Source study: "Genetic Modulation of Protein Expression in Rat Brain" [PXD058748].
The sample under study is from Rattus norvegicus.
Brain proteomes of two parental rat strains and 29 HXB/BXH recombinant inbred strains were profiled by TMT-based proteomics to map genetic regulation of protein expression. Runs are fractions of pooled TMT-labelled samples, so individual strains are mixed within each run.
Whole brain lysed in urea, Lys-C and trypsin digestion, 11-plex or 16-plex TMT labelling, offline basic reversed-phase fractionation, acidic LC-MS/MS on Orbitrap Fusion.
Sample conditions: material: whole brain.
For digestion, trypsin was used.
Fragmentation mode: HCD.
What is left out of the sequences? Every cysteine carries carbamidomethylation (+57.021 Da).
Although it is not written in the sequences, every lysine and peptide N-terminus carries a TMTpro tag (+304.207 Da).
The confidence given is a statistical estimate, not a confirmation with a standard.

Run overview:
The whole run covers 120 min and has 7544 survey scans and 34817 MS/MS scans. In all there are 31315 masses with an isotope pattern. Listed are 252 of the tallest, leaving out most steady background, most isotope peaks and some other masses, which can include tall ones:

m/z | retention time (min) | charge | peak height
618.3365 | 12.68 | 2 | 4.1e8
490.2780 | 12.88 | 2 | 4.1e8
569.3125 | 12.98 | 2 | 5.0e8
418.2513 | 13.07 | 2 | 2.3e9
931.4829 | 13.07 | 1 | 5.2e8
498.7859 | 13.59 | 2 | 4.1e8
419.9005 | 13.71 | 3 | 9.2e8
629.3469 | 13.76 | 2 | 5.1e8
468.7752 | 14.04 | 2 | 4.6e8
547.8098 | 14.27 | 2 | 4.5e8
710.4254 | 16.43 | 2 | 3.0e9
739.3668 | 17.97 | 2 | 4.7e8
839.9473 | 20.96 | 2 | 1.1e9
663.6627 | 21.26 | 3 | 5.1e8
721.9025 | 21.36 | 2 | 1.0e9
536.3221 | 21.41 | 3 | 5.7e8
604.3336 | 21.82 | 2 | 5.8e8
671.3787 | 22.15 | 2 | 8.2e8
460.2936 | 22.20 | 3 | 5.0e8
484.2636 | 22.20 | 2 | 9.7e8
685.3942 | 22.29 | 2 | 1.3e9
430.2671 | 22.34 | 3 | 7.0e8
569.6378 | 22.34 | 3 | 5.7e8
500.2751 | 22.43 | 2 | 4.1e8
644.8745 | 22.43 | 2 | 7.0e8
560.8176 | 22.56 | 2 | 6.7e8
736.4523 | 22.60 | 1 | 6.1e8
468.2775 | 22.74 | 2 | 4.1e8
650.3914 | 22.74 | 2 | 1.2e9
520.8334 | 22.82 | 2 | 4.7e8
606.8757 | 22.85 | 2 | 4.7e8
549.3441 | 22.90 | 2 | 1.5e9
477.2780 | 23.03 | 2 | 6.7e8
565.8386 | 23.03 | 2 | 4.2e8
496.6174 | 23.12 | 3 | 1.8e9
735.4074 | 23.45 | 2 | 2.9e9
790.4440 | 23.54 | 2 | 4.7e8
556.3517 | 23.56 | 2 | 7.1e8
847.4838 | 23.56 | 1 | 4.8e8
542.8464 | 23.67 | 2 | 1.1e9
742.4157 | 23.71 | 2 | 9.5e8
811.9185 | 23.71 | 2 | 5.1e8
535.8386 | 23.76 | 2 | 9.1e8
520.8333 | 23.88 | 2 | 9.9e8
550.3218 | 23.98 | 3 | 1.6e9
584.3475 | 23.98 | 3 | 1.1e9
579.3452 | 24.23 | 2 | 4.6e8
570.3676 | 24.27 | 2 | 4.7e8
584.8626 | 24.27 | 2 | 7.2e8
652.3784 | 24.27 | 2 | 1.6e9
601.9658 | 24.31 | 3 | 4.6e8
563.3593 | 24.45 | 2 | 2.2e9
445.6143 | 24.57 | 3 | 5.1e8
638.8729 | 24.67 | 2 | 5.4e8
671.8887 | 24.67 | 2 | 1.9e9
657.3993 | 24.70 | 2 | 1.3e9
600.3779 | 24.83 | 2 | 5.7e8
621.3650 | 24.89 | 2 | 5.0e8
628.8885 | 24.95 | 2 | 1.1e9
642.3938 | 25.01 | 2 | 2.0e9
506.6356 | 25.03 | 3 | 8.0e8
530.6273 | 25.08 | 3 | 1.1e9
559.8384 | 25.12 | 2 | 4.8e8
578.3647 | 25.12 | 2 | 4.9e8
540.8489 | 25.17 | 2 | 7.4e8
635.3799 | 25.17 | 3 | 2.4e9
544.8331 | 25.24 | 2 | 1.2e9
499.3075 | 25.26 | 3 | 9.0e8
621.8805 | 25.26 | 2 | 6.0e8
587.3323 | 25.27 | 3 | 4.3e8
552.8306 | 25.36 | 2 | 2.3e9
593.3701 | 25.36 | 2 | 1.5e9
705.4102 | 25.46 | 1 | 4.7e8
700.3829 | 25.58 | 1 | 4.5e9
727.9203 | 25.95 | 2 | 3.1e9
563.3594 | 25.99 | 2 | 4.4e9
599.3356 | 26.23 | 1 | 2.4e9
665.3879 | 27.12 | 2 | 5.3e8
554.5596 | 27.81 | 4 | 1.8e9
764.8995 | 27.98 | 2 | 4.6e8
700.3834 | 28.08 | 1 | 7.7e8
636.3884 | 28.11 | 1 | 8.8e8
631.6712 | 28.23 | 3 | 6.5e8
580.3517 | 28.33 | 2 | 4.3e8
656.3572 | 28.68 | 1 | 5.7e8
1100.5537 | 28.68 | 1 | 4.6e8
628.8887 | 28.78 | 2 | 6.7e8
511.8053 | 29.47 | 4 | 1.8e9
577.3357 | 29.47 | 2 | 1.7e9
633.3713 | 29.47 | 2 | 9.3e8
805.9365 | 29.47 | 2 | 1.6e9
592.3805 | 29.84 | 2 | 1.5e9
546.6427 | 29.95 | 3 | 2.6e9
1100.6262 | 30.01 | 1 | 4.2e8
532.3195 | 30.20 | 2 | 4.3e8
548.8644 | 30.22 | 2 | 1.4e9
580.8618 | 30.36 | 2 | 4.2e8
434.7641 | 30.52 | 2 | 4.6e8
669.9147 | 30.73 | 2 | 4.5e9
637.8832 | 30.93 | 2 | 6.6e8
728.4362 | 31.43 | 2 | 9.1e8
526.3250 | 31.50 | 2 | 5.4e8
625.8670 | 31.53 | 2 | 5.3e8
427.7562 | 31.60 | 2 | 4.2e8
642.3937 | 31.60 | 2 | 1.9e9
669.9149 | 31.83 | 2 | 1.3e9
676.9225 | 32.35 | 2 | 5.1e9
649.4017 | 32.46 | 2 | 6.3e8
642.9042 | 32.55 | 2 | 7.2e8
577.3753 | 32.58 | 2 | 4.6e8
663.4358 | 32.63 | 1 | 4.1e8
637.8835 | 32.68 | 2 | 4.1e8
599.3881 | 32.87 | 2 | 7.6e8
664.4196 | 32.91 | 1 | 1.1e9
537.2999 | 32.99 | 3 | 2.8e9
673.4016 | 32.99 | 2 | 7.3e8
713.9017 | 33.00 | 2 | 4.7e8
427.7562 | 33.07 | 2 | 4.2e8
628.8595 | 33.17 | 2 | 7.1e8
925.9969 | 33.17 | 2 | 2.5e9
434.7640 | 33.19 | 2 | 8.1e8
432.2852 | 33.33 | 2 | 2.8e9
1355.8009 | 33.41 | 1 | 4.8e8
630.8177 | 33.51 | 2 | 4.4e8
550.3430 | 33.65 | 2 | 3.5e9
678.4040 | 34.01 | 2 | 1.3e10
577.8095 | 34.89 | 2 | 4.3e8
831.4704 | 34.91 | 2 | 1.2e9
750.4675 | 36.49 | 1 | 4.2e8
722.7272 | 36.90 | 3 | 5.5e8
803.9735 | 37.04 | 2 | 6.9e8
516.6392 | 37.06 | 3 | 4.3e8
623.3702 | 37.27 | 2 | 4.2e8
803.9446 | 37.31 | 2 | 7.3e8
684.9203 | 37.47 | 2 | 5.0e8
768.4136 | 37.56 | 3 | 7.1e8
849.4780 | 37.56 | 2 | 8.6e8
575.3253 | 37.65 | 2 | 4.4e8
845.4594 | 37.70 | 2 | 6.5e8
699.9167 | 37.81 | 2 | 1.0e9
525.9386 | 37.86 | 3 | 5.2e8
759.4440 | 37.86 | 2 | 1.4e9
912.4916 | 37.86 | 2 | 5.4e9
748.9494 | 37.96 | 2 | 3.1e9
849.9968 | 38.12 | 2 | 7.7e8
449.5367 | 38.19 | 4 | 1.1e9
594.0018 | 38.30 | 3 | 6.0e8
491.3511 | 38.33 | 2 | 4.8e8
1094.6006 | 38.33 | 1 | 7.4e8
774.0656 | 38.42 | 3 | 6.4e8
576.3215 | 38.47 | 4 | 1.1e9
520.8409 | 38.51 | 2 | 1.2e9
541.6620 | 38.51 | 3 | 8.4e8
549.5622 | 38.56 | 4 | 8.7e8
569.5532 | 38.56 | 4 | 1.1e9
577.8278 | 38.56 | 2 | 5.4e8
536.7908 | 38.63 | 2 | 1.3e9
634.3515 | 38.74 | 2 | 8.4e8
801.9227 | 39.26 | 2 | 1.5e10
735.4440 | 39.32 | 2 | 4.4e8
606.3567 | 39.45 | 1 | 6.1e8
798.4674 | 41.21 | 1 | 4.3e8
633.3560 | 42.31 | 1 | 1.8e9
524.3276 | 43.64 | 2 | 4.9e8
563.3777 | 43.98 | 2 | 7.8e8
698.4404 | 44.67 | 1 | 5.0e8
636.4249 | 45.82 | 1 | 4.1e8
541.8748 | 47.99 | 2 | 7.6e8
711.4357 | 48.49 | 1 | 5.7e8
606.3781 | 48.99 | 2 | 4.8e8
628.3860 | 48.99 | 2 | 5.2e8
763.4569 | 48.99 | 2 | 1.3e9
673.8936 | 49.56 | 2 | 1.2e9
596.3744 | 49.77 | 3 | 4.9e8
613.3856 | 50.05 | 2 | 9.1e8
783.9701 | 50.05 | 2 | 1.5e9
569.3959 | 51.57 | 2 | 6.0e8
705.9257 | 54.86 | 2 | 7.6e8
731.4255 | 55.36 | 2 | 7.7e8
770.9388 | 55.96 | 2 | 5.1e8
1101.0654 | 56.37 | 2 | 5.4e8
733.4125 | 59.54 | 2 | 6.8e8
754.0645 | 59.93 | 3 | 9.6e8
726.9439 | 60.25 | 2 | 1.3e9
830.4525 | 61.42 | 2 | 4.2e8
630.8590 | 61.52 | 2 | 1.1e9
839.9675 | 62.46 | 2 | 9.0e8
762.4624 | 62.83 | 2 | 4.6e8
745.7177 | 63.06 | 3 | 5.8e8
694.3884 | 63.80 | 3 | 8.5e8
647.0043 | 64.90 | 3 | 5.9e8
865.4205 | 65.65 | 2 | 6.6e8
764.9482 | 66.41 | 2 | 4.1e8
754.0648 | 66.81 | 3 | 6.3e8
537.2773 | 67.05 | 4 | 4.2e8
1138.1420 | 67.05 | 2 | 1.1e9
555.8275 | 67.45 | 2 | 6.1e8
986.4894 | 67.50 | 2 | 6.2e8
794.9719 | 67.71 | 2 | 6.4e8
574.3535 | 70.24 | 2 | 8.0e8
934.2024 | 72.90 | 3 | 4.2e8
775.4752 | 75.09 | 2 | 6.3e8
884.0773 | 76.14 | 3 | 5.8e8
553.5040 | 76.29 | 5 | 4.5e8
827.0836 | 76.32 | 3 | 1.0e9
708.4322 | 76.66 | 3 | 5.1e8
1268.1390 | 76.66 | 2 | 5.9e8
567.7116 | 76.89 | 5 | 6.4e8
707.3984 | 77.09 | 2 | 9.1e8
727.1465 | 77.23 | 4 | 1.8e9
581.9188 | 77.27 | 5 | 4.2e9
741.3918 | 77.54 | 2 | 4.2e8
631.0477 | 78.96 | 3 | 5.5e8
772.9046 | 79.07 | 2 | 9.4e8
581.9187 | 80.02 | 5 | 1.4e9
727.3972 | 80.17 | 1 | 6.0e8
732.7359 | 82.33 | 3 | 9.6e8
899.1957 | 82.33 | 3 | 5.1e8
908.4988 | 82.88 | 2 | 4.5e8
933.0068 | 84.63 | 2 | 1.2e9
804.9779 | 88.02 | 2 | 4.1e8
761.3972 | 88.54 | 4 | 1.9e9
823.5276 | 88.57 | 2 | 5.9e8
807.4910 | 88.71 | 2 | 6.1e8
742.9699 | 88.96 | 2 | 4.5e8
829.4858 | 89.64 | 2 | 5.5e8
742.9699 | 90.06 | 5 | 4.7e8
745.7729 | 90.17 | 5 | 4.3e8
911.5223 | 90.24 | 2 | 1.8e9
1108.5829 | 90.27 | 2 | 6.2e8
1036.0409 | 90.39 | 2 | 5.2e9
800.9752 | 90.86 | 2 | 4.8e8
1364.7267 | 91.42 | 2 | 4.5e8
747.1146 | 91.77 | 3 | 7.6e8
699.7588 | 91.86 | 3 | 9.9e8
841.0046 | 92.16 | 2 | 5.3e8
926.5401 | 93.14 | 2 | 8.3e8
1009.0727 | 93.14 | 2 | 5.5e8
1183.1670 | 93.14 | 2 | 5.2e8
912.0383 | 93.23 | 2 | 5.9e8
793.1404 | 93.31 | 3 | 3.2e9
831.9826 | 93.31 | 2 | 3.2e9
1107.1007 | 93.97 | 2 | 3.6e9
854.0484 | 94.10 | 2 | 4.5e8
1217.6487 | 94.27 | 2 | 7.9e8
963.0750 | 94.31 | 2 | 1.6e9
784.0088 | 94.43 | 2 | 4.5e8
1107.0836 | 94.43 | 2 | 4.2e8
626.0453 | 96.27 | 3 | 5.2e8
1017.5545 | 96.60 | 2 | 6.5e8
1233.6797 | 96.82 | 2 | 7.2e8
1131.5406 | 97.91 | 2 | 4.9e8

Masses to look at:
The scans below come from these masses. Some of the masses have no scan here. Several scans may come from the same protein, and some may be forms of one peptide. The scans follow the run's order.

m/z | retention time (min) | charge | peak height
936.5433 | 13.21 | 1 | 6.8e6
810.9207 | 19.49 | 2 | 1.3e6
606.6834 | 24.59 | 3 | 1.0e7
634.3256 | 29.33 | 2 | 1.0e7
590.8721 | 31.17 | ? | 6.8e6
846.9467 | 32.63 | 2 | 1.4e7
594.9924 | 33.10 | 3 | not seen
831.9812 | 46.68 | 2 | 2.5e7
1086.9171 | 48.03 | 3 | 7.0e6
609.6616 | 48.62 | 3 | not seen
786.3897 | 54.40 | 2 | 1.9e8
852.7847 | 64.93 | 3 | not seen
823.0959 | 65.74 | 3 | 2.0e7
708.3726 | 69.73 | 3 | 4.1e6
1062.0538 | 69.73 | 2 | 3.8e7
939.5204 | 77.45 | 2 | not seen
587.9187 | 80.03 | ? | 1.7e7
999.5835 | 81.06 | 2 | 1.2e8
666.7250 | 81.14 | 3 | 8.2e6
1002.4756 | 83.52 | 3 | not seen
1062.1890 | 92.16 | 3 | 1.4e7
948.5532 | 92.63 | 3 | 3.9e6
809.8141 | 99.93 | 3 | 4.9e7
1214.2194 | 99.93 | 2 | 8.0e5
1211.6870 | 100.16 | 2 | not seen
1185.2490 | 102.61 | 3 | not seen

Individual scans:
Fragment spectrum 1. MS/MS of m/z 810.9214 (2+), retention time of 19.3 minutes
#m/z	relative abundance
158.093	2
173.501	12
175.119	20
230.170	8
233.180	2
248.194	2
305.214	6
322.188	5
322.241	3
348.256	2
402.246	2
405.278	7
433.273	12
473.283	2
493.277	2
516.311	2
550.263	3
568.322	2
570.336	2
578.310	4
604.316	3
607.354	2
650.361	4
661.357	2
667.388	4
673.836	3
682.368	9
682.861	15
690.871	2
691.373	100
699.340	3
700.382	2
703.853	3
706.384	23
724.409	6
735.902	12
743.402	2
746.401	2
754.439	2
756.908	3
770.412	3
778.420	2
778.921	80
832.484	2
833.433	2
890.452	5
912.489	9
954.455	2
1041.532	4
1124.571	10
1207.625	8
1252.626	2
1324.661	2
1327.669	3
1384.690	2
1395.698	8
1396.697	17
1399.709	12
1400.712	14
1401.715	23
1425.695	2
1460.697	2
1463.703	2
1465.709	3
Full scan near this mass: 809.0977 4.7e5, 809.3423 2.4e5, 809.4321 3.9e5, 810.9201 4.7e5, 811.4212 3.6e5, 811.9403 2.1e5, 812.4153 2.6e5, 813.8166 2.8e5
Plausible peptides:
1) QM(ox)ETSGPPAGGLR - strong
From: Small VCP/p97-interacting protein (Svip, P0C0A9)
Assigned peaks:
y1-NH3: 158.093
y1: 175.119
tag ion: 305.214
y4: 402.246
a1: 405.278
b1: 433.273
y5: 473.283
b2-CH4SO: 516.311
y6: 570.336
y7-NH3: 650.361
y7: 667.388
y8: 724.409
b4-CH4SO: 746.401
p-CH4SO²⁺: 778.921
b5-CH4SO: 833.433
b6-CH4SO: 890.452
y10: 912.489
b6: 954.455
y11: 1041.532
y12-CH4SO: 1124.571

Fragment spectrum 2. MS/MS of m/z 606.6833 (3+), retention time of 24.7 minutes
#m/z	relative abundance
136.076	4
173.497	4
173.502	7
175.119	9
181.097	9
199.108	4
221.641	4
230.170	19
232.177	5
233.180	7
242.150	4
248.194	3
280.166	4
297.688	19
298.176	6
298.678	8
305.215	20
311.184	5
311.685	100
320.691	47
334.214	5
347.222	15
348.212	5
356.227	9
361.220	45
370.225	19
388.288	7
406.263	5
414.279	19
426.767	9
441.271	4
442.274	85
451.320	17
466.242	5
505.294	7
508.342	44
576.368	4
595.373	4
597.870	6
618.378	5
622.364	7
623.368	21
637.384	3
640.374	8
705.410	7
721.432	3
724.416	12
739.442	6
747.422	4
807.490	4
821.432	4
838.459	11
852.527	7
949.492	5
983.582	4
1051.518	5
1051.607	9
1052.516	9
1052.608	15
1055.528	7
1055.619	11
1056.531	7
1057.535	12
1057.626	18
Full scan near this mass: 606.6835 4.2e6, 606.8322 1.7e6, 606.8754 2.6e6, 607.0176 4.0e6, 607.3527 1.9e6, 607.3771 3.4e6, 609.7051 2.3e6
Plausible peptides:
1) HPTVLQNTDGK - very strong
From: Inhibitor of carbonic anhydrase (Inhca, A0ABK0LXQ3)
Assigned peaks:
internal PT-H2O: 181.097
internal PT: 199.108
b1²⁺: 221.641
internal LQ: 242.150
internal PTV-H2O: 280.166
internal PTV: 298.176
tag ion: 305.215
b3-H2O²⁺: 311.685
b3²⁺: 320.691
b4-H2O²⁺: 361.220
b4²⁺: 370.225
a1: 414.279
b5²⁺: 426.767
b1: 442.274
y1: 451.320
y2: 508.342
b3-H2O: 622.364
y3: 623.368
b3: 640.374
b4-H2O: 721.432
y4: 724.416
b4: 739.442
y5-NH3: 821.432
y5: 838.459
b5: 852.527
y6-NH3: 949.492

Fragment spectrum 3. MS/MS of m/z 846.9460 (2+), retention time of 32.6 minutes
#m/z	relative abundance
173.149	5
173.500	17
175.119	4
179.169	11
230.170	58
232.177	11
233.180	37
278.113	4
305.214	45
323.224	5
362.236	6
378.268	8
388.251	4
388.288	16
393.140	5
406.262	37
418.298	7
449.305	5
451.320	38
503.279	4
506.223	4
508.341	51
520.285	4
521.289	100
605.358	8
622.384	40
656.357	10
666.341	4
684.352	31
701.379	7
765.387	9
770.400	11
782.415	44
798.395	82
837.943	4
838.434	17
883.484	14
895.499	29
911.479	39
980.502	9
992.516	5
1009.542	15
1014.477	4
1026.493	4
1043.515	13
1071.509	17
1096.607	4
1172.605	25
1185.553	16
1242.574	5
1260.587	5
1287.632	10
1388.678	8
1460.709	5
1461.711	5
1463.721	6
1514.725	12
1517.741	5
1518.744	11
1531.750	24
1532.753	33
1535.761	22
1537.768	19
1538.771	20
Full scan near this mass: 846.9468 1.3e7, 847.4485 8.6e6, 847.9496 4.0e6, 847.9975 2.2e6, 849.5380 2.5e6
Plausible peptides:
1) TDYNLCNGK - very strong
From: Calcium-dependent secretion activator 1 (Cadps, Q62717)
Assigned peaks:
internal YN: 278.113
tag ion: 305.214
a1: 378.268
internal DYN: 393.140
b1: 406.262
y1: 451.320
b2-H2O: 503.279
internal DYNL: 506.223
y2: 508.341
b2: 521.289
y3-NH3: 605.358
y3: 622.384
a3: 656.357
b3-H2O: 666.341
b3: 684.352
y4-NH3: 765.387
a4: 770.400
y4: 782.415
b4: 798.395
p-H2O²⁺: 837.943
p-NH3²⁺: 838.434
a5: 883.484
y5: 895.499
b5: 911.479
y6-NH3: 992.516
y6: 1009.542
a6: 1043.515
b6: 1071.509
y7: 1172.605
b7: 1185.553
b8: 1242.574
y8: 1287.632

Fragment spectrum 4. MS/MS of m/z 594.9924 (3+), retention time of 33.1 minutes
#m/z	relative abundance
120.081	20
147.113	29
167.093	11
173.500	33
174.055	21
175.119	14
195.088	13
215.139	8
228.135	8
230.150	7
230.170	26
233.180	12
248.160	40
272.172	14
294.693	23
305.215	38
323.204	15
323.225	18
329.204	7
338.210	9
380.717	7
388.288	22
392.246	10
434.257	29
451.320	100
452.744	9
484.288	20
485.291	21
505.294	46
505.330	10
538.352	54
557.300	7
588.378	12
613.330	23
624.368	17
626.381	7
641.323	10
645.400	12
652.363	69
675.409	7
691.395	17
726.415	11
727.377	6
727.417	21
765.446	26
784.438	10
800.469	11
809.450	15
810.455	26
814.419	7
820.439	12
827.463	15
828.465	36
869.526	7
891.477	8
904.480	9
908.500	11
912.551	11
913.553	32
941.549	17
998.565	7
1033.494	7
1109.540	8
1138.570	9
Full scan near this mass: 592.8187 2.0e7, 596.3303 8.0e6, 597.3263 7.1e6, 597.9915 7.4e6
Plausible peptides:
1) EAFLNGSDGHK - very strong
From: Cell adhesion molecule 4 (Cadm4, Q1WIM1)
Assigned peaks:
imm. F: 120.081
y2²⁺: 294.693
tag ion: 305.215
y3²⁺: 323.204
y4²⁺: 380.717
b1: 434.257
y1: 451.320
y6²⁺: 452.744
b2: 505.294
y8-H2O²⁺: 557.300
y2: 588.378
a3: 624.368
y3: 645.400
b3: 652.363
b4: 765.446
y6: 904.480
b8: 1138.570

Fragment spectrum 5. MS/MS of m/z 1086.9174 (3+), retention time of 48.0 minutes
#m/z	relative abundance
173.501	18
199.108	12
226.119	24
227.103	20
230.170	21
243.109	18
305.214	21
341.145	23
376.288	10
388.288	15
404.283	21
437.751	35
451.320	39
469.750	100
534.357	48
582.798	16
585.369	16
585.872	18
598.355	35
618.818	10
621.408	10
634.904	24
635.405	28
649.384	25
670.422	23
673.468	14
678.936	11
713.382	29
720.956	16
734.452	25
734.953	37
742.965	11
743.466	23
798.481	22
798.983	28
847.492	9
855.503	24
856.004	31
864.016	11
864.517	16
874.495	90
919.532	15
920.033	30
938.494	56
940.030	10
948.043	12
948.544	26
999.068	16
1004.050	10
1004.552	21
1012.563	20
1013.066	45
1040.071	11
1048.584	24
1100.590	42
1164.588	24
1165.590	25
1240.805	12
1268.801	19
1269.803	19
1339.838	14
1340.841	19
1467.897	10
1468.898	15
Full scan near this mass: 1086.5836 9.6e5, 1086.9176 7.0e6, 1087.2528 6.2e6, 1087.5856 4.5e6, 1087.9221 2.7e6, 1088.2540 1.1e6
Plausible peptides:
1) VLRPQVTAVAQQNQGEAPEPQDM(ox)K - very strong
From: Cytoplasmic dynein 1 heavy chain 1 (Dync1h1, P38650)
Assigned peaks:
tag ion: 305.214
internal PQD: 341.145
a1: 376.288
b1: 404.283
y5-CH4SO²⁺: 437.751
y1: 451.320
y5²⁺: 469.750
y2-CH4SO: 534.357
y7²⁺: 582.798
b8²⁺: 585.369
b8²⁺ M+1: 585.872
y2: 598.355
b9²⁺: 634.904
b9²⁺ M+1: 635.405
y3-CH4SO: 649.384
b10²⁺: 670.422
b3: 673.468
y3: 713.382
b11²⁺: 734.452
b11²⁺ M+1: 734.953
b12²⁺: 798.481
b12²⁺ M+1: 798.983
b13²⁺: 855.503
b13²⁺ M+1: 856.004
y5-CH4SO: 874.495
b14²⁺: 919.532
b14²⁺ M+1: 920.033
y5: 938.494
b15²⁺: 948.043
b15²⁺ M+1: 948.544
b16-NH3²⁺: 1004.050
b16-NH3²⁺ M+1: 1004.552
b16²⁺: 1012.563
b16²⁺ M+1: 1013.066
y7-CH4SO: 1100.590
y7: 1164.588
y7 M+1: 1165.590
a9: 1240.805
b9: 1268.801
b9 M+1: 1269.803
b10: 1339.838
b10 M+1: 1340.841
b11: 1467.897
b11 M+1: 1468.898

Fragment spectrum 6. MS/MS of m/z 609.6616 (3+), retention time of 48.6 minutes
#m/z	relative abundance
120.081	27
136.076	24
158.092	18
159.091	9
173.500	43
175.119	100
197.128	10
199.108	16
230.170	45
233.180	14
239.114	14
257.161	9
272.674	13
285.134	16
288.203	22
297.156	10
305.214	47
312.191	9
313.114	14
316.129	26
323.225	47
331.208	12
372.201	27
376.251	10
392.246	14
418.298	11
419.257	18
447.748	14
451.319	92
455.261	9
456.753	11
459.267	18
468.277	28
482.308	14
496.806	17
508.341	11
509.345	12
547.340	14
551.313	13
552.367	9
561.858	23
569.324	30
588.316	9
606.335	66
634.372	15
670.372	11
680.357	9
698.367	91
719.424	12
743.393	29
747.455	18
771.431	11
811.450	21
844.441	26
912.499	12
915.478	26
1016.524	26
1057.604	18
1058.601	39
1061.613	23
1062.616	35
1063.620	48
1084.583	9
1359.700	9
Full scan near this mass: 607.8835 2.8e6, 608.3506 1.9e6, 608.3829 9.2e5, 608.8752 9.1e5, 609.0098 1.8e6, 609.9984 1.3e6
Plausible peptides:
1) YTEITATHFQGVR - very strong
From: Glycogen debranching enzyme (Agl, A6HVA9)
Assigned peaks:
imm. F: 120.081
imm. Y: 136.076
y1-NH3: 158.092
y1: 175.119
internal TH: 239.114
y2-NH3: 257.161
internal HF: 285.134
tag ion: 305.214
y3: 331.208
y6²⁺: 372.201
y4: 459.267
b1: 468.277
b2-H2O: 551.313
b2: 569.324
y5: 606.335
a3: 670.372
y12²⁺: 680.357
b3: 698.367
y6: 743.393
b4: 811.450
y7: 844.441
b5: 912.499
y8: 915.478
y9: 1016.524
b7: 1084.583
y12: 1359.700

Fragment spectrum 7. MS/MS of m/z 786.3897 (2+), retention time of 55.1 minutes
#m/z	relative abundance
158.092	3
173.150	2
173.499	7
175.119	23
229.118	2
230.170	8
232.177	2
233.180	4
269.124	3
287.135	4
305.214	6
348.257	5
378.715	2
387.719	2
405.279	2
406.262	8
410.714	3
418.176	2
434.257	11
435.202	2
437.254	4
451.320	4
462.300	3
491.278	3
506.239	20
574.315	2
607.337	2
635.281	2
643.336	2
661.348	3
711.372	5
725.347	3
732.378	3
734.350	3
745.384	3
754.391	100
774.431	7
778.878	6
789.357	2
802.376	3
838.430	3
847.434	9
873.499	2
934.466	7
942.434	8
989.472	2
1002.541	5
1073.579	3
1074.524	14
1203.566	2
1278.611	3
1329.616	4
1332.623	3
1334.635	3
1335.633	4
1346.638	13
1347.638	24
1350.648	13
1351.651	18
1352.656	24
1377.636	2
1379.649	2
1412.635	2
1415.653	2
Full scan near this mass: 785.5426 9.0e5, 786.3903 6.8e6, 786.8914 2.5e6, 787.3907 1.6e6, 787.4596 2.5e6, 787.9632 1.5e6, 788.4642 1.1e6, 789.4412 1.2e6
Plausible peptides:
1) EGM(ox)SIVEAMER - very strong
From: Peptidyl-prolyl cis-trans isomerase A (Ppia, P10111)
Assigned peaks:
y1-NH3: 158.092
y1: 175.119
y2-NH3: 287.135
tag ion: 305.214
a1: 406.262
y3-NH3: 418.176
b1: 434.257
y3: 435.202
b2: 491.278
y4: 506.239
b3-CH4SO: 574.315
y5: 635.281
b4-CH4SO: 661.348
b4: 725.347
y6: 734.350
p-CH4SO²⁺: 754.391
b5-CH4SO: 774.431
b5: 838.430
y7: 847.434
b6-CH4SO: 873.499
y8: 934.466
b7-CH4SO: 1002.541
b8-CH4SO: 1073.579
y10-CH4SO: 1074.524
b10-H2O: 1379.649

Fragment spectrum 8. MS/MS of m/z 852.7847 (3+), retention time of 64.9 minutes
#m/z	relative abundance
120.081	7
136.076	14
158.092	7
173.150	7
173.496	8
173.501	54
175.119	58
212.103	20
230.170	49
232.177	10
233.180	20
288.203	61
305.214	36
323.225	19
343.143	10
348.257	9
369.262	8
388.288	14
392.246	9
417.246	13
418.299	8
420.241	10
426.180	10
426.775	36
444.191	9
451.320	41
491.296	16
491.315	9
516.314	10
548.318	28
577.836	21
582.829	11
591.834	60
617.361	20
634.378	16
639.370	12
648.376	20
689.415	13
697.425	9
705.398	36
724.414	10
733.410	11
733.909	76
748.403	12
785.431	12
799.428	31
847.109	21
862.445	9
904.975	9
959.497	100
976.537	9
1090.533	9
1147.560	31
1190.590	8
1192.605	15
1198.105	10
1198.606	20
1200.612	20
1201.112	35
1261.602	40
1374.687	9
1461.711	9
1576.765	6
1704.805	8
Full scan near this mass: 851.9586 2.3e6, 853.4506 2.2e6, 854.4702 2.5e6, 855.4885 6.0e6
Plausible peptides:
1) KDENSINGMPNMTVELR - very strong
From: Glycogen debranching enzyme (Agl, A6HVA9)
Assigned peaks:
y1-NH3: 158.092
y1: 175.119
internal PN: 212.103
y2: 288.203
tag ion: 305.214
internal MPN: 343.143
b1²⁺: 369.262
y3: 417.246
b2²⁺: 426.775
internal PNMT: 444.191
b3²⁺: 491.296
y4: 516.314
b4²⁺: 548.318
b5-H2O²⁺: 582.829
b5²⁺: 591.834
y5: 617.361
b6-H2O²⁺: 639.370
b6²⁺: 648.376
b7²⁺: 705.398
b8²⁺: 733.909
y6: 748.403
b9²⁺: 799.428
p-NH3³⁺: 847.109
y7: 862.445
b11²⁺: 904.975
y8: 959.497
y9: 1090.533
y10: 1147.560
y11: 1261.602
y12: 1374.687
y13: 1461.711
y15: 1704.805

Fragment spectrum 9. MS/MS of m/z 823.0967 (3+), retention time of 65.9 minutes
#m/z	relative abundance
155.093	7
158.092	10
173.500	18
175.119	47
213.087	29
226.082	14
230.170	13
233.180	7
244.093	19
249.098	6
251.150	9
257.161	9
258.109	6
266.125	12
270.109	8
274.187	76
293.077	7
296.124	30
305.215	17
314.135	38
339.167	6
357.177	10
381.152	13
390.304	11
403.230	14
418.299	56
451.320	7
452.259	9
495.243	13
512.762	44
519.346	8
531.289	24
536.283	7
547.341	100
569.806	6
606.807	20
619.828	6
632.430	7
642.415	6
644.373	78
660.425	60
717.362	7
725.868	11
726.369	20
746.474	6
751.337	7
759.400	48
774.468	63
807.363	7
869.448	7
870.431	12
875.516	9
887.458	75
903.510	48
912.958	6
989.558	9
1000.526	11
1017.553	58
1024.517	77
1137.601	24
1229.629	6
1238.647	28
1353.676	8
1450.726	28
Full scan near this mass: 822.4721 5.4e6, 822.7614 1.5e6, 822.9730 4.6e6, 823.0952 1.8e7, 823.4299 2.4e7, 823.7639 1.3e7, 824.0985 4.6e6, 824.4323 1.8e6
Plausible peptides:
1) LELNENPDTLHQDIQEVR - very strong
From: Clavesin-2 (Clvs2, A6JUQ6)
Assigned peaks:
y1-NH3: 158.092
y1: 175.119
internal PD: 213.087
internal NE-H2O: 226.082
internal NE: 244.093
internal LH: 251.150
y2-NH3: 257.161
internal QE: 258.109
internal HQ: 266.125
y2: 274.187
internal PDT-H2O: 296.124
tag ion: 305.215
internal PDT: 314.135
internal ELN-H2O: 339.167
internal ELN: 357.177
internal HQD: 381.152
a1: 390.304
y3: 403.230
b1: 418.299
y8²⁺: 512.762
a2: 519.346
y4: 531.289
b2: 547.341
y10²⁺: 619.828
a3: 632.430
b3-H2O: 642.415
y5: 644.373
b3: 660.425
y12²⁺: 725.868
a4: 746.474
y6: 759.400
b4: 774.468
y7-H2O: 869.448
y7-NH3: 870.431
a5: 875.516
y7: 887.458
b5: 903.510
a6: 989.558
b6-NH3: 1000.526
b6: 1017.553
y8: 1024.517
y9: 1137.601
b8: 1229.629
y10: 1238.647
y11: 1353.676
y12: 1450.726

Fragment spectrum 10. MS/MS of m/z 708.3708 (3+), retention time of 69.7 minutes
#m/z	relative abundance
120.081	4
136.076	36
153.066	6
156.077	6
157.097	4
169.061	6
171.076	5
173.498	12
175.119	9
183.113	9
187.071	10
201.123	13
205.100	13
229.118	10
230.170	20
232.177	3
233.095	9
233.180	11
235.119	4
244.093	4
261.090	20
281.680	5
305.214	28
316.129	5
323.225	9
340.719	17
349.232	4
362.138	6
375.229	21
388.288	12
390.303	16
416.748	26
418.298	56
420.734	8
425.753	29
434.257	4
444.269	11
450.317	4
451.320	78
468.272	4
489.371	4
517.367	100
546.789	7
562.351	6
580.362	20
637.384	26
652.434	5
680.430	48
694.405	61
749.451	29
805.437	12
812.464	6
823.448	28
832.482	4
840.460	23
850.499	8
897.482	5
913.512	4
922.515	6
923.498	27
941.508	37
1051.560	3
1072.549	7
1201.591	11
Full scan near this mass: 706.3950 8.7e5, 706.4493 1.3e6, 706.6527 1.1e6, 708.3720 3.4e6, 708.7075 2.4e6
Plausible peptides:
1) IVYCTMEVEGGEK - very strong
From: Calcium-dependent secretion activator 1 (Cadps, Q62717)
Assigned peaks:
imm. Y: 136.076
internal EG-H2O: 169.061
internal EG: 187.071
internal EV-CO: 201.123
internal TM-CO: 205.100
internal EV: 229.118
internal TM: 233.095
internal EGG: 244.093
internal ME: 261.090
y2-H2O²⁺: 281.680
tag ion: 305.214
internal TME: 362.138
a1: 390.303
b1: 418.298
y1: 451.320
a2: 489.371
b2: 517.367
y2-H2O: 562.351
y2: 580.362
y3: 637.384
a3: 652.434
b3: 680.430
y4: 694.405
y5-H2O: 805.437
a4: 812.464
y5: 823.448
b4: 840.460
a5: 913.512
y6: 922.515
b5-H2O: 923.498
b5: 941.508
y7: 1051.560
b6: 1072.549
b7: 1201.591

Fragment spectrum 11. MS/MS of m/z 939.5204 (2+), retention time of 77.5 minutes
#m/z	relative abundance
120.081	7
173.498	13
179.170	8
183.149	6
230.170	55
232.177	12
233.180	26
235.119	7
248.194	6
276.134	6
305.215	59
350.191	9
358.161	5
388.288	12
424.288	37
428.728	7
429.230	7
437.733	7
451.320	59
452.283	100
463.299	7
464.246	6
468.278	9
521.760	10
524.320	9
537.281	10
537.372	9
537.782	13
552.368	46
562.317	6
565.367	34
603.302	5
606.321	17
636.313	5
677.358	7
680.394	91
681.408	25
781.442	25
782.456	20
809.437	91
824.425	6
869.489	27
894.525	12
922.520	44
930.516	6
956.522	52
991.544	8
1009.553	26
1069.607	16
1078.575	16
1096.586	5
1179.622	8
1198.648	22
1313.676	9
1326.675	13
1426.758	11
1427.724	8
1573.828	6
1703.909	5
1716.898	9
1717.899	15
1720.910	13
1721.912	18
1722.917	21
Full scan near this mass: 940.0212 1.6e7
Plausible peptides:
1) FLDEISSTETK - very strong
From: Ras GTPase-activating protein 2 (Rasa2, Q63713)
Assigned peaks:
imm. F: 120.081
tag ion: 305.215
internal LDE: 358.161
a1: 424.288
y1: 451.320
b1: 452.283
a2: 537.372
y2: 552.368
b2: 565.367
b3: 680.394
y3: 681.408
a4: 781.442
y4: 782.456
b4: 809.437
y5: 869.489
a5: 894.525
b5: 922.520
p-H2O²⁺: 930.516
y6: 956.522
b6-H2O: 991.544
b6: 1009.553
y7: 1069.607
b7-H2O: 1078.575
b7: 1096.586
b8-H2O: 1179.622
y8: 1198.648
y9: 1313.676
b9: 1326.675
y10: 1426.758
b10: 1427.724

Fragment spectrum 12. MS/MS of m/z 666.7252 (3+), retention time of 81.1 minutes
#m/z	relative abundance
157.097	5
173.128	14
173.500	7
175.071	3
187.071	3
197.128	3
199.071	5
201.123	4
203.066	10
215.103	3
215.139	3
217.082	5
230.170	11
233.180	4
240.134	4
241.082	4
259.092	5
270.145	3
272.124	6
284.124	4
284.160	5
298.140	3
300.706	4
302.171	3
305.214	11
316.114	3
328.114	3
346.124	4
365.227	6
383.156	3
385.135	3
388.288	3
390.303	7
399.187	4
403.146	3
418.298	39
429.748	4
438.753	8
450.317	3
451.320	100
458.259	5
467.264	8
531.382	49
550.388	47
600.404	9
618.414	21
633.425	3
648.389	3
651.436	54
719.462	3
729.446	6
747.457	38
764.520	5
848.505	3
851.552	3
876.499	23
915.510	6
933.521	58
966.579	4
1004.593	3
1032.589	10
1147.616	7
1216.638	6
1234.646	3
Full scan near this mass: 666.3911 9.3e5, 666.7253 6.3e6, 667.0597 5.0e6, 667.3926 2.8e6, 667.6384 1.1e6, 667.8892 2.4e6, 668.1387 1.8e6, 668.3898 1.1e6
Plausible peptides:
1) LISEEGVDSLTVK - very strong
From: Mitochondrial proton/calcium exchanger protein (Letm1, Q5XIN6)
Assigned peaks:
internal GV: 157.097
internal IS-CO: 173.128
internal DS-CO: 175.071
internal EG: 187.071
internal LT-H2O: 197.128
internal SE-H2O: 199.071
internal IS: 201.123
internal DS: 203.066
internal VD: 215.103
internal LT: 215.139
internal SE: 217.082
internal EE-H2O: 241.082
internal EE: 259.092
internal GVD: 272.124
internal SLT-H2O: 284.160
internal SLT: 302.171
tag ion: 305.214
internal EEG: 316.114
internal SEE-H2O: 328.114
internal SEE: 346.124
a1: 390.303
internal SEEG: 403.146
b1: 418.298
y1: 451.320
b2: 531.382
y2: 550.388
b3-H2O: 600.404
b3: 618.414
y3-H2O: 633.425
y3: 651.436
a4: 719.462
b4-H2O: 729.446
b4: 747.457
y4: 764.520
a5: 848.505
y5: 851.552
b5: 876.499
b6-H2O: 915.510
b6: 933.521
y6: 966.579
a7: 1004.593
b7: 1032.589
b8: 1147.616
b9-H2O: 1216.638
b9: 1234.646

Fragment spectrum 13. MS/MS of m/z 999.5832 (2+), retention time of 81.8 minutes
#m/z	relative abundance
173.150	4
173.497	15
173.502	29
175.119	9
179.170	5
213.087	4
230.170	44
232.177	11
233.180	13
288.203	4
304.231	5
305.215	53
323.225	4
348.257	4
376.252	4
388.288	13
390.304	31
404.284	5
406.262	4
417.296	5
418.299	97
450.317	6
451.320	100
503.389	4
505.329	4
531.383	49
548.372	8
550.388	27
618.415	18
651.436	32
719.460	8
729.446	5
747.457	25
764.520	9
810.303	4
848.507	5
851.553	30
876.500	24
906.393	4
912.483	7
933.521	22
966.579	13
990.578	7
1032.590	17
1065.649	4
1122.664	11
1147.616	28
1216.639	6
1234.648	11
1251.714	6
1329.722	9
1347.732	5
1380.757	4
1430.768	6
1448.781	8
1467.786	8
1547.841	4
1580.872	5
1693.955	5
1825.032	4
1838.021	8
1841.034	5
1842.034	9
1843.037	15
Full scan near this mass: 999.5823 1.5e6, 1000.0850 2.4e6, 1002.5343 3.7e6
Same neutral mass as scan 12, at another charge. Shared peaks include scan 12's b8, b9, y1, y2, y3, y4, y5 and y6.
Plausible peptides:
1) LISEEGVDSLTVK - very strong
From: Mitochondrial proton/calcium exchanger protein (Letm1, Q5XIN6)
Assigned peaks:
tag ion: 305.215
a1: 390.304
b1: 418.299
y1: 451.320
a2: 503.389
b2: 531.383
y2: 550.388
b3: 618.415
y3: 651.436
a4: 719.460
b4-H2O: 729.446
b4: 747.457
y4: 764.520
a5: 848.507
y5: 851.553
b5: 876.500
b6: 933.521
y6: 966.579
p-H2O²⁺: 990.578
b7: 1032.590
y7: 1065.649
y8: 1122.664
b8: 1147.616
b9-H2O: 1216.639
b9: 1234.648
y9: 1251.714
b10-H2O: 1329.722
b10: 1347.732
y10: 1380.757
b11-H2O: 1430.768
b11: 1448.781
y11: 1467.786
b12: 1547.841
y12: 1580.872

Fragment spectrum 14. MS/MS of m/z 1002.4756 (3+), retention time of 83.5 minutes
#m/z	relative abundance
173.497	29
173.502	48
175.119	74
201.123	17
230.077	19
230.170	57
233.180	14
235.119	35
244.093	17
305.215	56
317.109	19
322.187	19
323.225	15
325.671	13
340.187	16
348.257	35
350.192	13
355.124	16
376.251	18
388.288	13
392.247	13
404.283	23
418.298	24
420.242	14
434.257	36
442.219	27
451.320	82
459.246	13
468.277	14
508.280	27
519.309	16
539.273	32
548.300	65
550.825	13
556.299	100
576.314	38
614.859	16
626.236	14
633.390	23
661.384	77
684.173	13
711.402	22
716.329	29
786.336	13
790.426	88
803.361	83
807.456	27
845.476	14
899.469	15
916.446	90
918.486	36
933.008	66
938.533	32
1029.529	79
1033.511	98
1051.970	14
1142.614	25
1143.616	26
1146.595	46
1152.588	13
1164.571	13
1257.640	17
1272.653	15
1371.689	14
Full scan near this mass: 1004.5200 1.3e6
Plausible peptides:
1) ENLEQDLGDDNSNDLLLSCPHFR - very strong
From: Signal-induced proliferation-associated 1 like 3 (Sipa1l3, F1LYG2)
Assigned peaks:
y1: 175.119
internal LS: 201.123
internal DN: 230.077
internal PH: 235.119
internal QD: 244.093
tag ion: 305.215
internal DNS: 317.109
y2: 322.187
b1: 434.257
y3-NH3: 442.219
y3: 459.246
y4-NH3: 539.273
b2: 548.300
y4: 556.299
a3: 633.390
b3: 661.384
y5: 716.329
y6-NH3: 786.336
b4: 790.426
y6: 803.361
y7: 916.446
b5: 918.486
y8: 1029.529
b6: 1033.511
y9: 1142.614
y9 M+1: 1143.616
b7: 1146.595
y10: 1257.640
y11: 1371.689

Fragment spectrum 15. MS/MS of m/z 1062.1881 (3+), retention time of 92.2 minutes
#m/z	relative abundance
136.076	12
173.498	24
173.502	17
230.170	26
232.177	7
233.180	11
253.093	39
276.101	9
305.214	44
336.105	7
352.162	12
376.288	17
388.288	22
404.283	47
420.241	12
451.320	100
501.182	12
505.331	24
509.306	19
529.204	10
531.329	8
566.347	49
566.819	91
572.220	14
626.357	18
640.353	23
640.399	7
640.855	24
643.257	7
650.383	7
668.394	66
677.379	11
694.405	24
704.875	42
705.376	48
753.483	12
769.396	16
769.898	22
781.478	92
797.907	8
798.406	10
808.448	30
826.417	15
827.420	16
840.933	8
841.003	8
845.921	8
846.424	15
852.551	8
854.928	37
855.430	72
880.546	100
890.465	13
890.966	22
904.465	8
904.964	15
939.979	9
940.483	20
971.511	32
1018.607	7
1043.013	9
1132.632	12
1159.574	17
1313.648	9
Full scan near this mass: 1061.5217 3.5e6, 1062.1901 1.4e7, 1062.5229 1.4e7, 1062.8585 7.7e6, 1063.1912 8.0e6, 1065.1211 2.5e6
Plausible peptides:
1) VTYLVHDFEEGGGVAM(ox)GMYNQDK - very strong
From: Isocitrate dehydrogenase [NADP] cytoplasmic (Idh1, P41562)
Assigned peaks:
imm. Y: 136.076
internal HD: 253.093
internal AM(ox)G: 276.101
tag ion: 305.214
internal M(ox)GM: 336.105
internal VHD: 352.162
a1: 376.288
b1: 404.283
y1: 451.320
b2: 505.331
b6²⁺: 509.306
internal HDFE: 529.204
y2: 566.347
b7²⁺: 566.819
b8²⁺: 640.353
a3: 640.399
b8²⁺ M+1: 640.855
b3-H2O: 650.383
b3: 668.394
y3-NH3: 677.379
y3: 694.405
b9²⁺: 704.875
b9²⁺ M+1: 705.376
a4: 753.483
b10²⁺: 769.396
b10²⁺ M+1: 769.898
b4: 781.478
b11²⁺: 797.907
b11²⁺ M+1: 798.406
y4: 808.448
b12²⁺: 826.417
b13-H2O²⁺: 845.921
b13-H2O²⁺ M+1: 846.424
a5: 852.551
b13²⁺: 854.928
b13²⁺ M+1: 855.430
b5: 880.546
b14²⁺: 904.465
b14²⁺ M+1: 904.964
b15²⁺: 939.979
y5: 971.511
b7: 1132.632
y7: 1159.574
y9-CH4SO: 1313.648

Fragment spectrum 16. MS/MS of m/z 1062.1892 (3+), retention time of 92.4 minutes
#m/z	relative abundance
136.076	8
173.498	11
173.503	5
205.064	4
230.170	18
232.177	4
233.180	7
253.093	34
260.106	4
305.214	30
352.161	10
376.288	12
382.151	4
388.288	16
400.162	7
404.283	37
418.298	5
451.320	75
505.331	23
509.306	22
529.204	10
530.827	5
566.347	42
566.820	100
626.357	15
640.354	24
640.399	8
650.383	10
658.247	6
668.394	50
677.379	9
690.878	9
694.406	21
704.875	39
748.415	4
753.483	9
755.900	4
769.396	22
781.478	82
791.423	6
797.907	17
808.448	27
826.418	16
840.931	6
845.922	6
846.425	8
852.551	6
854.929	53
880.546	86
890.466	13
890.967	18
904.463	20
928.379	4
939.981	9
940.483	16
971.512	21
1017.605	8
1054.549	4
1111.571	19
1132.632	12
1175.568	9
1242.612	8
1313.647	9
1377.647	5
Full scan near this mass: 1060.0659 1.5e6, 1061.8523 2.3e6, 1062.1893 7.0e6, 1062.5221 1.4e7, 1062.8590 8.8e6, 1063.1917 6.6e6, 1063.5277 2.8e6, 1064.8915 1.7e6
Same precursor as scan 15 and at about the same time. A modification may sit on another residue here, which would move the fragments between the two sites. The peaks in common include scan 15's b13²⁺, b14²⁺, b15²⁺, y1, y2, y3, y4 and y5.
Plausible peptides:
1) VTYLVHDFEEGGGVAMGM(ox)YNQDK - strong
2) VTYLVHDFEEGGGVAM(ox)GMYNQDK - very weak
The peaks do not settle the modification site.
From: Isocitrate dehydrogenase [NADP] cytoplasmic (Idh1, P41562)
Assigned peaks for the first candidate:
imm. Y: 136.076
internal GM(ox): 205.064
internal HD: 253.093
internal AMG: 260.106
tag ion: 305.214
internal VHD: 352.161
a1: 376.288
internal HDF: 400.162
b1: 404.283
y1: 451.320
b2: 505.331
b6²⁺: 509.306
internal HDFE: 529.204
y2: 566.347
b7²⁺: 566.820
b8²⁺: 640.354
a3: 640.399
b3-H2O: 650.383
b3: 668.394
y3-NH3: 677.379
y3: 694.406
b9²⁺: 704.875
a4: 753.483
b10²⁺: 769.396
b4: 781.478
y4-NH3: 791.423
b11²⁺: 797.907
y4: 808.448
b12²⁺: 826.418
b13-H2O²⁺: 845.922
b13-H2O²⁺ M+1: 846.425
a5: 852.551
b13²⁺: 854.929
b5: 880.546
b14²⁺: 904.463
b15²⁺: 939.981
b15²⁺ M+1: 940.483
y5: 971.512
b6: 1017.605
y6-CH4SO: 1054.549
y7-CH4SO: 1111.571
b7: 1132.632
y7: 1175.568
y8-CH4SO: 1242.612
y9-CH4SO: 1313.647
y9: 1377.647

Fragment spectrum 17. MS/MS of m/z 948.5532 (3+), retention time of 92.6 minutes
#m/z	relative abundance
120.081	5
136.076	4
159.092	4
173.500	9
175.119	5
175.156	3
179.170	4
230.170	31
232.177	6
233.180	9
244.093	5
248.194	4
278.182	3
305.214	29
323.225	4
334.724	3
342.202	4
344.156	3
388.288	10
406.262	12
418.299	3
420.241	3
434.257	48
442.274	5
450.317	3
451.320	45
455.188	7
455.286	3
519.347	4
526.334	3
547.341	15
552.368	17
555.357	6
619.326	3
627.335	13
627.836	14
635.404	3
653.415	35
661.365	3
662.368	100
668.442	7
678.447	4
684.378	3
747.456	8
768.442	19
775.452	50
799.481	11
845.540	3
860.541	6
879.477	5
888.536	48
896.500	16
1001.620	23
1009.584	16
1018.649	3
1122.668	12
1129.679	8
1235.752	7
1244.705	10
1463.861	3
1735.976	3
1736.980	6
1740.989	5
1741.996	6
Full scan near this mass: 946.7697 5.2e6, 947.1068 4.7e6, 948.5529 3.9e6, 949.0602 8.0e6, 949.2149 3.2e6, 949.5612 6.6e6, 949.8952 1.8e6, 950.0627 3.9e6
Plausible peptides:
1) HLLMPDNQIITLTVGTNGGLK - strong
From: Teneurin-2 (Tenm2, Q9R1K2)
Assigned peaks:
b2²⁺: 278.182
tag ion: 305.214
b3²⁺: 334.724
b1: 442.274
y1: 451.320
b2: 555.357
b8²⁺: 627.335
b8²⁺ M+1: 627.836
b3: 668.442
y4: 678.447
b4: 799.481

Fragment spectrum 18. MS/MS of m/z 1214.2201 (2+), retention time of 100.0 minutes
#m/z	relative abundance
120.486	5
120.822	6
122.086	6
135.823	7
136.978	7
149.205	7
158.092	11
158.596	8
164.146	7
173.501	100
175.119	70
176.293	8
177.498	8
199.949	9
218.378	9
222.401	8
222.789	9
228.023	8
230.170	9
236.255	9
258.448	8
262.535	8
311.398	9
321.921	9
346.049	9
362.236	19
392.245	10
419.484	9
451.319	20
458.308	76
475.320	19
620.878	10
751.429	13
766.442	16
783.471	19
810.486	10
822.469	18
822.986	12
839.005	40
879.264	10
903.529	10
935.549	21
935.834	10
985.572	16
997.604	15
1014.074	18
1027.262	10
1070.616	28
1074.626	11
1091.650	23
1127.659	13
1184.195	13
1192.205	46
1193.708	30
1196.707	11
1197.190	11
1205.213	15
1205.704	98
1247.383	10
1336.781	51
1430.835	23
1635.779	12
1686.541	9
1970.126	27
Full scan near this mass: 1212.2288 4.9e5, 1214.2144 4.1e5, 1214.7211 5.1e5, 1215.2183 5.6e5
Plausible peptides:
1) GIFEALRPLETLPVEGLIR - very strong
From: Cytoplasmic dynein 1 heavy chain 1 (Dync1h1, P38650)
Assigned peaks:
y1-NH3: 158.092
y1: 175.119
b1: 362.236
y4: 458.308
b2: 475.320
b4: 751.429
b11²⁺: 766.442
y7: 783.471
b5: 822.469
b12²⁺: 822.986
y15²⁺: 839.005
y16²⁺: 903.529
b6: 935.549
b15²⁺: 985.572
y9: 997.604
b16²⁺: 1014.074
b17²⁺: 1070.616
b7-NH3: 1074.626
b7: 1091.650
p-H2O²⁺: 1205.213
p-NH3²⁺: 1205.704
y12: 1336.781
b10: 1430.835
b15: 1970.126

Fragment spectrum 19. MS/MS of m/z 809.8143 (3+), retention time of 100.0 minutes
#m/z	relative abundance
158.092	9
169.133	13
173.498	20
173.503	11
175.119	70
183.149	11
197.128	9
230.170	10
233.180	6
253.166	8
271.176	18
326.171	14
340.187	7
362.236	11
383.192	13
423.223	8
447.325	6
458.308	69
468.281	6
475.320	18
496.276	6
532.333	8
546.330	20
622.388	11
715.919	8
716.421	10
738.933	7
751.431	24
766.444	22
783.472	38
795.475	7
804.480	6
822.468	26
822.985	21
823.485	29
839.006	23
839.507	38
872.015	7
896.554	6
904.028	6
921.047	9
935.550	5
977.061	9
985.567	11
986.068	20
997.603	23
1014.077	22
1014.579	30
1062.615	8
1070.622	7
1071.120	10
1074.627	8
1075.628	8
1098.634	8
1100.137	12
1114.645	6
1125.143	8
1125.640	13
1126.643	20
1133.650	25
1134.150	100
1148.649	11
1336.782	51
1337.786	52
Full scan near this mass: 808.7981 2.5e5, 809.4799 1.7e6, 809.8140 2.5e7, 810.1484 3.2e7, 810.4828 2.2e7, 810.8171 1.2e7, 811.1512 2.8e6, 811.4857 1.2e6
The same neutral mass as scan 18, at another charge and at about the same time. Recurring here: scan 18's b16²⁺, b17²⁺, y1, y4, y7, y9, y12 and y15²⁺.
Plausible peptides:
1) GIFEALRPLETLPVEGLIR - very strong
From: Cytoplasmic dynein 1 heavy chain 1 (Dync1h1, P38650)
Assigned peaks:
y1-NH3: 158.092
internal PV-CO: 169.133
y1: 175.119
internal PV: 197.128
y2-NH3: 271.176
internal PVE: 326.171
internal PLE: 340.187
b1: 362.236
internal PVEG: 383.192
a2: 447.325
y4: 458.308
b2: 475.320
internal PVEGL: 496.276
b7²⁺: 546.330
b3: 622.388
b10²⁺: 715.919
b10²⁺ M+1: 716.421
b4: 751.431
b11²⁺: 766.444
y7: 783.472
b5: 822.468
b12²⁺: 822.985
b12²⁺ M+1: 823.485
y15²⁺: 839.006
y15²⁺ M+1: 839.507
y8: 896.554
b14²⁺: 921.047
b6: 935.550
y17²⁺: 977.061
b15²⁺: 985.567
b15²⁺ M+1: 986.068
y9: 997.603
b16²⁺: 1014.077
b16²⁺ M+1: 1014.579
b17²⁺: 1070.622
b17²⁺ M+1: 1071.120
b7-NH3: 1074.627
b7-NH3 M+1: 1075.628
y10: 1126.643
y12: 1336.782
y12 M+1: 1337.786

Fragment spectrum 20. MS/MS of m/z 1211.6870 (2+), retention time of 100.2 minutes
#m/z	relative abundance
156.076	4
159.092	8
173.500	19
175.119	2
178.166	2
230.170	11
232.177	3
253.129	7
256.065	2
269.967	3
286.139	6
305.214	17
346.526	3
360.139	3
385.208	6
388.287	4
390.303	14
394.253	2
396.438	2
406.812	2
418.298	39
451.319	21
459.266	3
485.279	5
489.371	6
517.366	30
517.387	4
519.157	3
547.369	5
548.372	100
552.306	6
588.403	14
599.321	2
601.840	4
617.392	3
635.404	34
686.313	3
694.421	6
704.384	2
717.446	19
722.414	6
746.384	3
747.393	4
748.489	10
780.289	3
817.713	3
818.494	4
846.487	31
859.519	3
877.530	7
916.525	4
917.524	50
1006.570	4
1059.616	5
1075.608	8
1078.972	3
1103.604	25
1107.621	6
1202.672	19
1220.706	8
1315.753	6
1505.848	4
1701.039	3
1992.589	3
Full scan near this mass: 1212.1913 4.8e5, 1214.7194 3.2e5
Plausible peptides:
1) LVAEEAWVLTEELSPK - very strong
From: BAI1-associated protein 3 (Baiap3, A0ABK0LCH6)
Assigned peaks:
imm. W: 159.092
tag ion: 305.214
internal TEE: 360.139
a1: 390.303
b1: 418.298
y1: 451.319
a2: 489.371
b2: 517.366
y2: 548.372
b3: 588.403
y3-H2O: 617.392
y3: 635.404
b4: 717.446
y4: 748.489
a5: 818.494
b5: 846.487
y5-H2O: 859.519
y5: 877.530
b6: 917.524
y6: 1006.570
a7: 1075.608
b7: 1103.604
y7: 1107.621
b8: 1202.672
y8: 1220.706
b9: 1315.753
y10: 1505.848

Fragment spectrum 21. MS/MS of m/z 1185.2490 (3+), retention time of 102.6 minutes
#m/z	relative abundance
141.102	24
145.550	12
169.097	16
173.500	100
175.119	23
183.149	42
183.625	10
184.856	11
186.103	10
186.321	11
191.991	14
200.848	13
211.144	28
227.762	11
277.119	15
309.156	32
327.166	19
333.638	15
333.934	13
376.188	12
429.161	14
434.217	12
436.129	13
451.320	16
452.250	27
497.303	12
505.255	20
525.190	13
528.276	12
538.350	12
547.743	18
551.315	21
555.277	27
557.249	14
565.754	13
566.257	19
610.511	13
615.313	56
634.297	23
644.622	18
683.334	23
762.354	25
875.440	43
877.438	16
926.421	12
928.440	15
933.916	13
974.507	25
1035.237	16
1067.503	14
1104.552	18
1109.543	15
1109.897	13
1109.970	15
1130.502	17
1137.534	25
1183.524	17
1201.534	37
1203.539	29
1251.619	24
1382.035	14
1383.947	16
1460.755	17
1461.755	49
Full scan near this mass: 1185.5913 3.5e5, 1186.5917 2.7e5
Plausible peptides:
1) M(ox)YPTDDSAPLPAGTLDQPLFEVIQEAMQR - strong
From: Glycogen debranching enzyme (Agl, A6HVA9)
Assigned peaks:
y1: 175.119
internal PAGT: 327.166
internal FEV: 376.188
internal PTDD: 429.161
y3: 434.217
b1: 452.250
y4: 505.255
b2-CH4SO: 551.315
internal PAGTLD: 555.277
b2: 615.313
y5: 634.297
y6: 762.354
y7: 875.440
b5: 928.440
y8: 974.507
b7: 1130.502
b8-CH4SO: 1137.534
b8-H2O: 1183.524
b8: 1201.534
y12: 1460.755

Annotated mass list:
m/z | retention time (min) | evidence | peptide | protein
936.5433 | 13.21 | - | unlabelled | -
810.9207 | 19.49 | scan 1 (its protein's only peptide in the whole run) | QM(ox)ETSGPPAGGLR | Svip (rests on one peptide)
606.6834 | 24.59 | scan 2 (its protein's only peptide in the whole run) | HPTVLQNTDGK | Inhca (rests on one peptide)
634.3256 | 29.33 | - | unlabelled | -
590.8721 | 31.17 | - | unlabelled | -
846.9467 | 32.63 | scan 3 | TDYNLCNGK | Cadps
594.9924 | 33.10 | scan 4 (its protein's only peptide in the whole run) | EAFLNGSDGHK | Cadm4 (rests on one peptide)
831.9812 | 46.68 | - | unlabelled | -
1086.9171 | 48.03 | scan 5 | VLRPQVTAVAQQNQGEAPEPQDM(ox)K | Dync1h1
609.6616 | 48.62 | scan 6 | YTEITATHFQGVR | Agl
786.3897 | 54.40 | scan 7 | EGM(ox)SIVEAMER | Ppia
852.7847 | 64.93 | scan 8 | KDENSINGMPNMTVELR | Agl
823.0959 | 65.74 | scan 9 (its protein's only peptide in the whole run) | LELNENPDTLHQDIQEVR | Clvs2 (rests on one peptide)
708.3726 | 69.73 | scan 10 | IVYCTMEVEGGEK | Cadps
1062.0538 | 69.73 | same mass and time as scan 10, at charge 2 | IVYCTMEVEGGEK | Cadps
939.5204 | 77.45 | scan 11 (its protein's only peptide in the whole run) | FLDEISSTETK | Rasa2 (rests on one peptide)
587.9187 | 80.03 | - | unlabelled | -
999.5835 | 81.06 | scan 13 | LISEEGVDSLTVK | Letm1
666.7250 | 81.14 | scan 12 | LISEEGVDSLTVK | Letm1
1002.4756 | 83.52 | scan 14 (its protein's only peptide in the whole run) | ENLEQDLGDDNSNDLLLSCPHFR | Sipa1l3 (rests on one peptide)
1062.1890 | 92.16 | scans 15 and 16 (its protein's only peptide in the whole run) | VTYLVHDFEEGGGVAM(ox)GMYNQDK | Idh1 (rests on one peptide)
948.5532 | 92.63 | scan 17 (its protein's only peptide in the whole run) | HLLMPDNQIITLTVGTNGGLK | Tenm2 (rests on one peptide)
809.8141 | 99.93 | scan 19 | GIFEALRPLETLPVEGLIR | Dync1h1
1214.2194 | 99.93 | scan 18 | GIFEALRPLETLPVEGLIR | Dync1h1
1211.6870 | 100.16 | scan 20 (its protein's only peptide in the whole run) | LVAEEAWVLTEELSPK | Baiap3 (rests on one peptide)
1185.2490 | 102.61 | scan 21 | M(ox)YPTDDSAPLPAGTLDQPLFEVIQEAMQR | Agl

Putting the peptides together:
- Scans 3 and 10: 2 peptides of Calcium-dependent secretion activator 1 (Cadps, Q62717). These scans cover residues 416-428 and 945-953 of its 1289 residues.
- Scans 5, 18 and 19: 2 peptides of Cytoplasmic dynein 1 heavy chain 1 (Dync1h1, P38650). These scans cover residues 481-504 and 2803-2821 of its 4644 residues.
- Scans 6, 8 and 21: 3 peptides of Glycogen debranching enzyme (Agl, A6HVA9). These scans cover residues 512-524, 791-807 and 1182-1210 of its 1532 residues.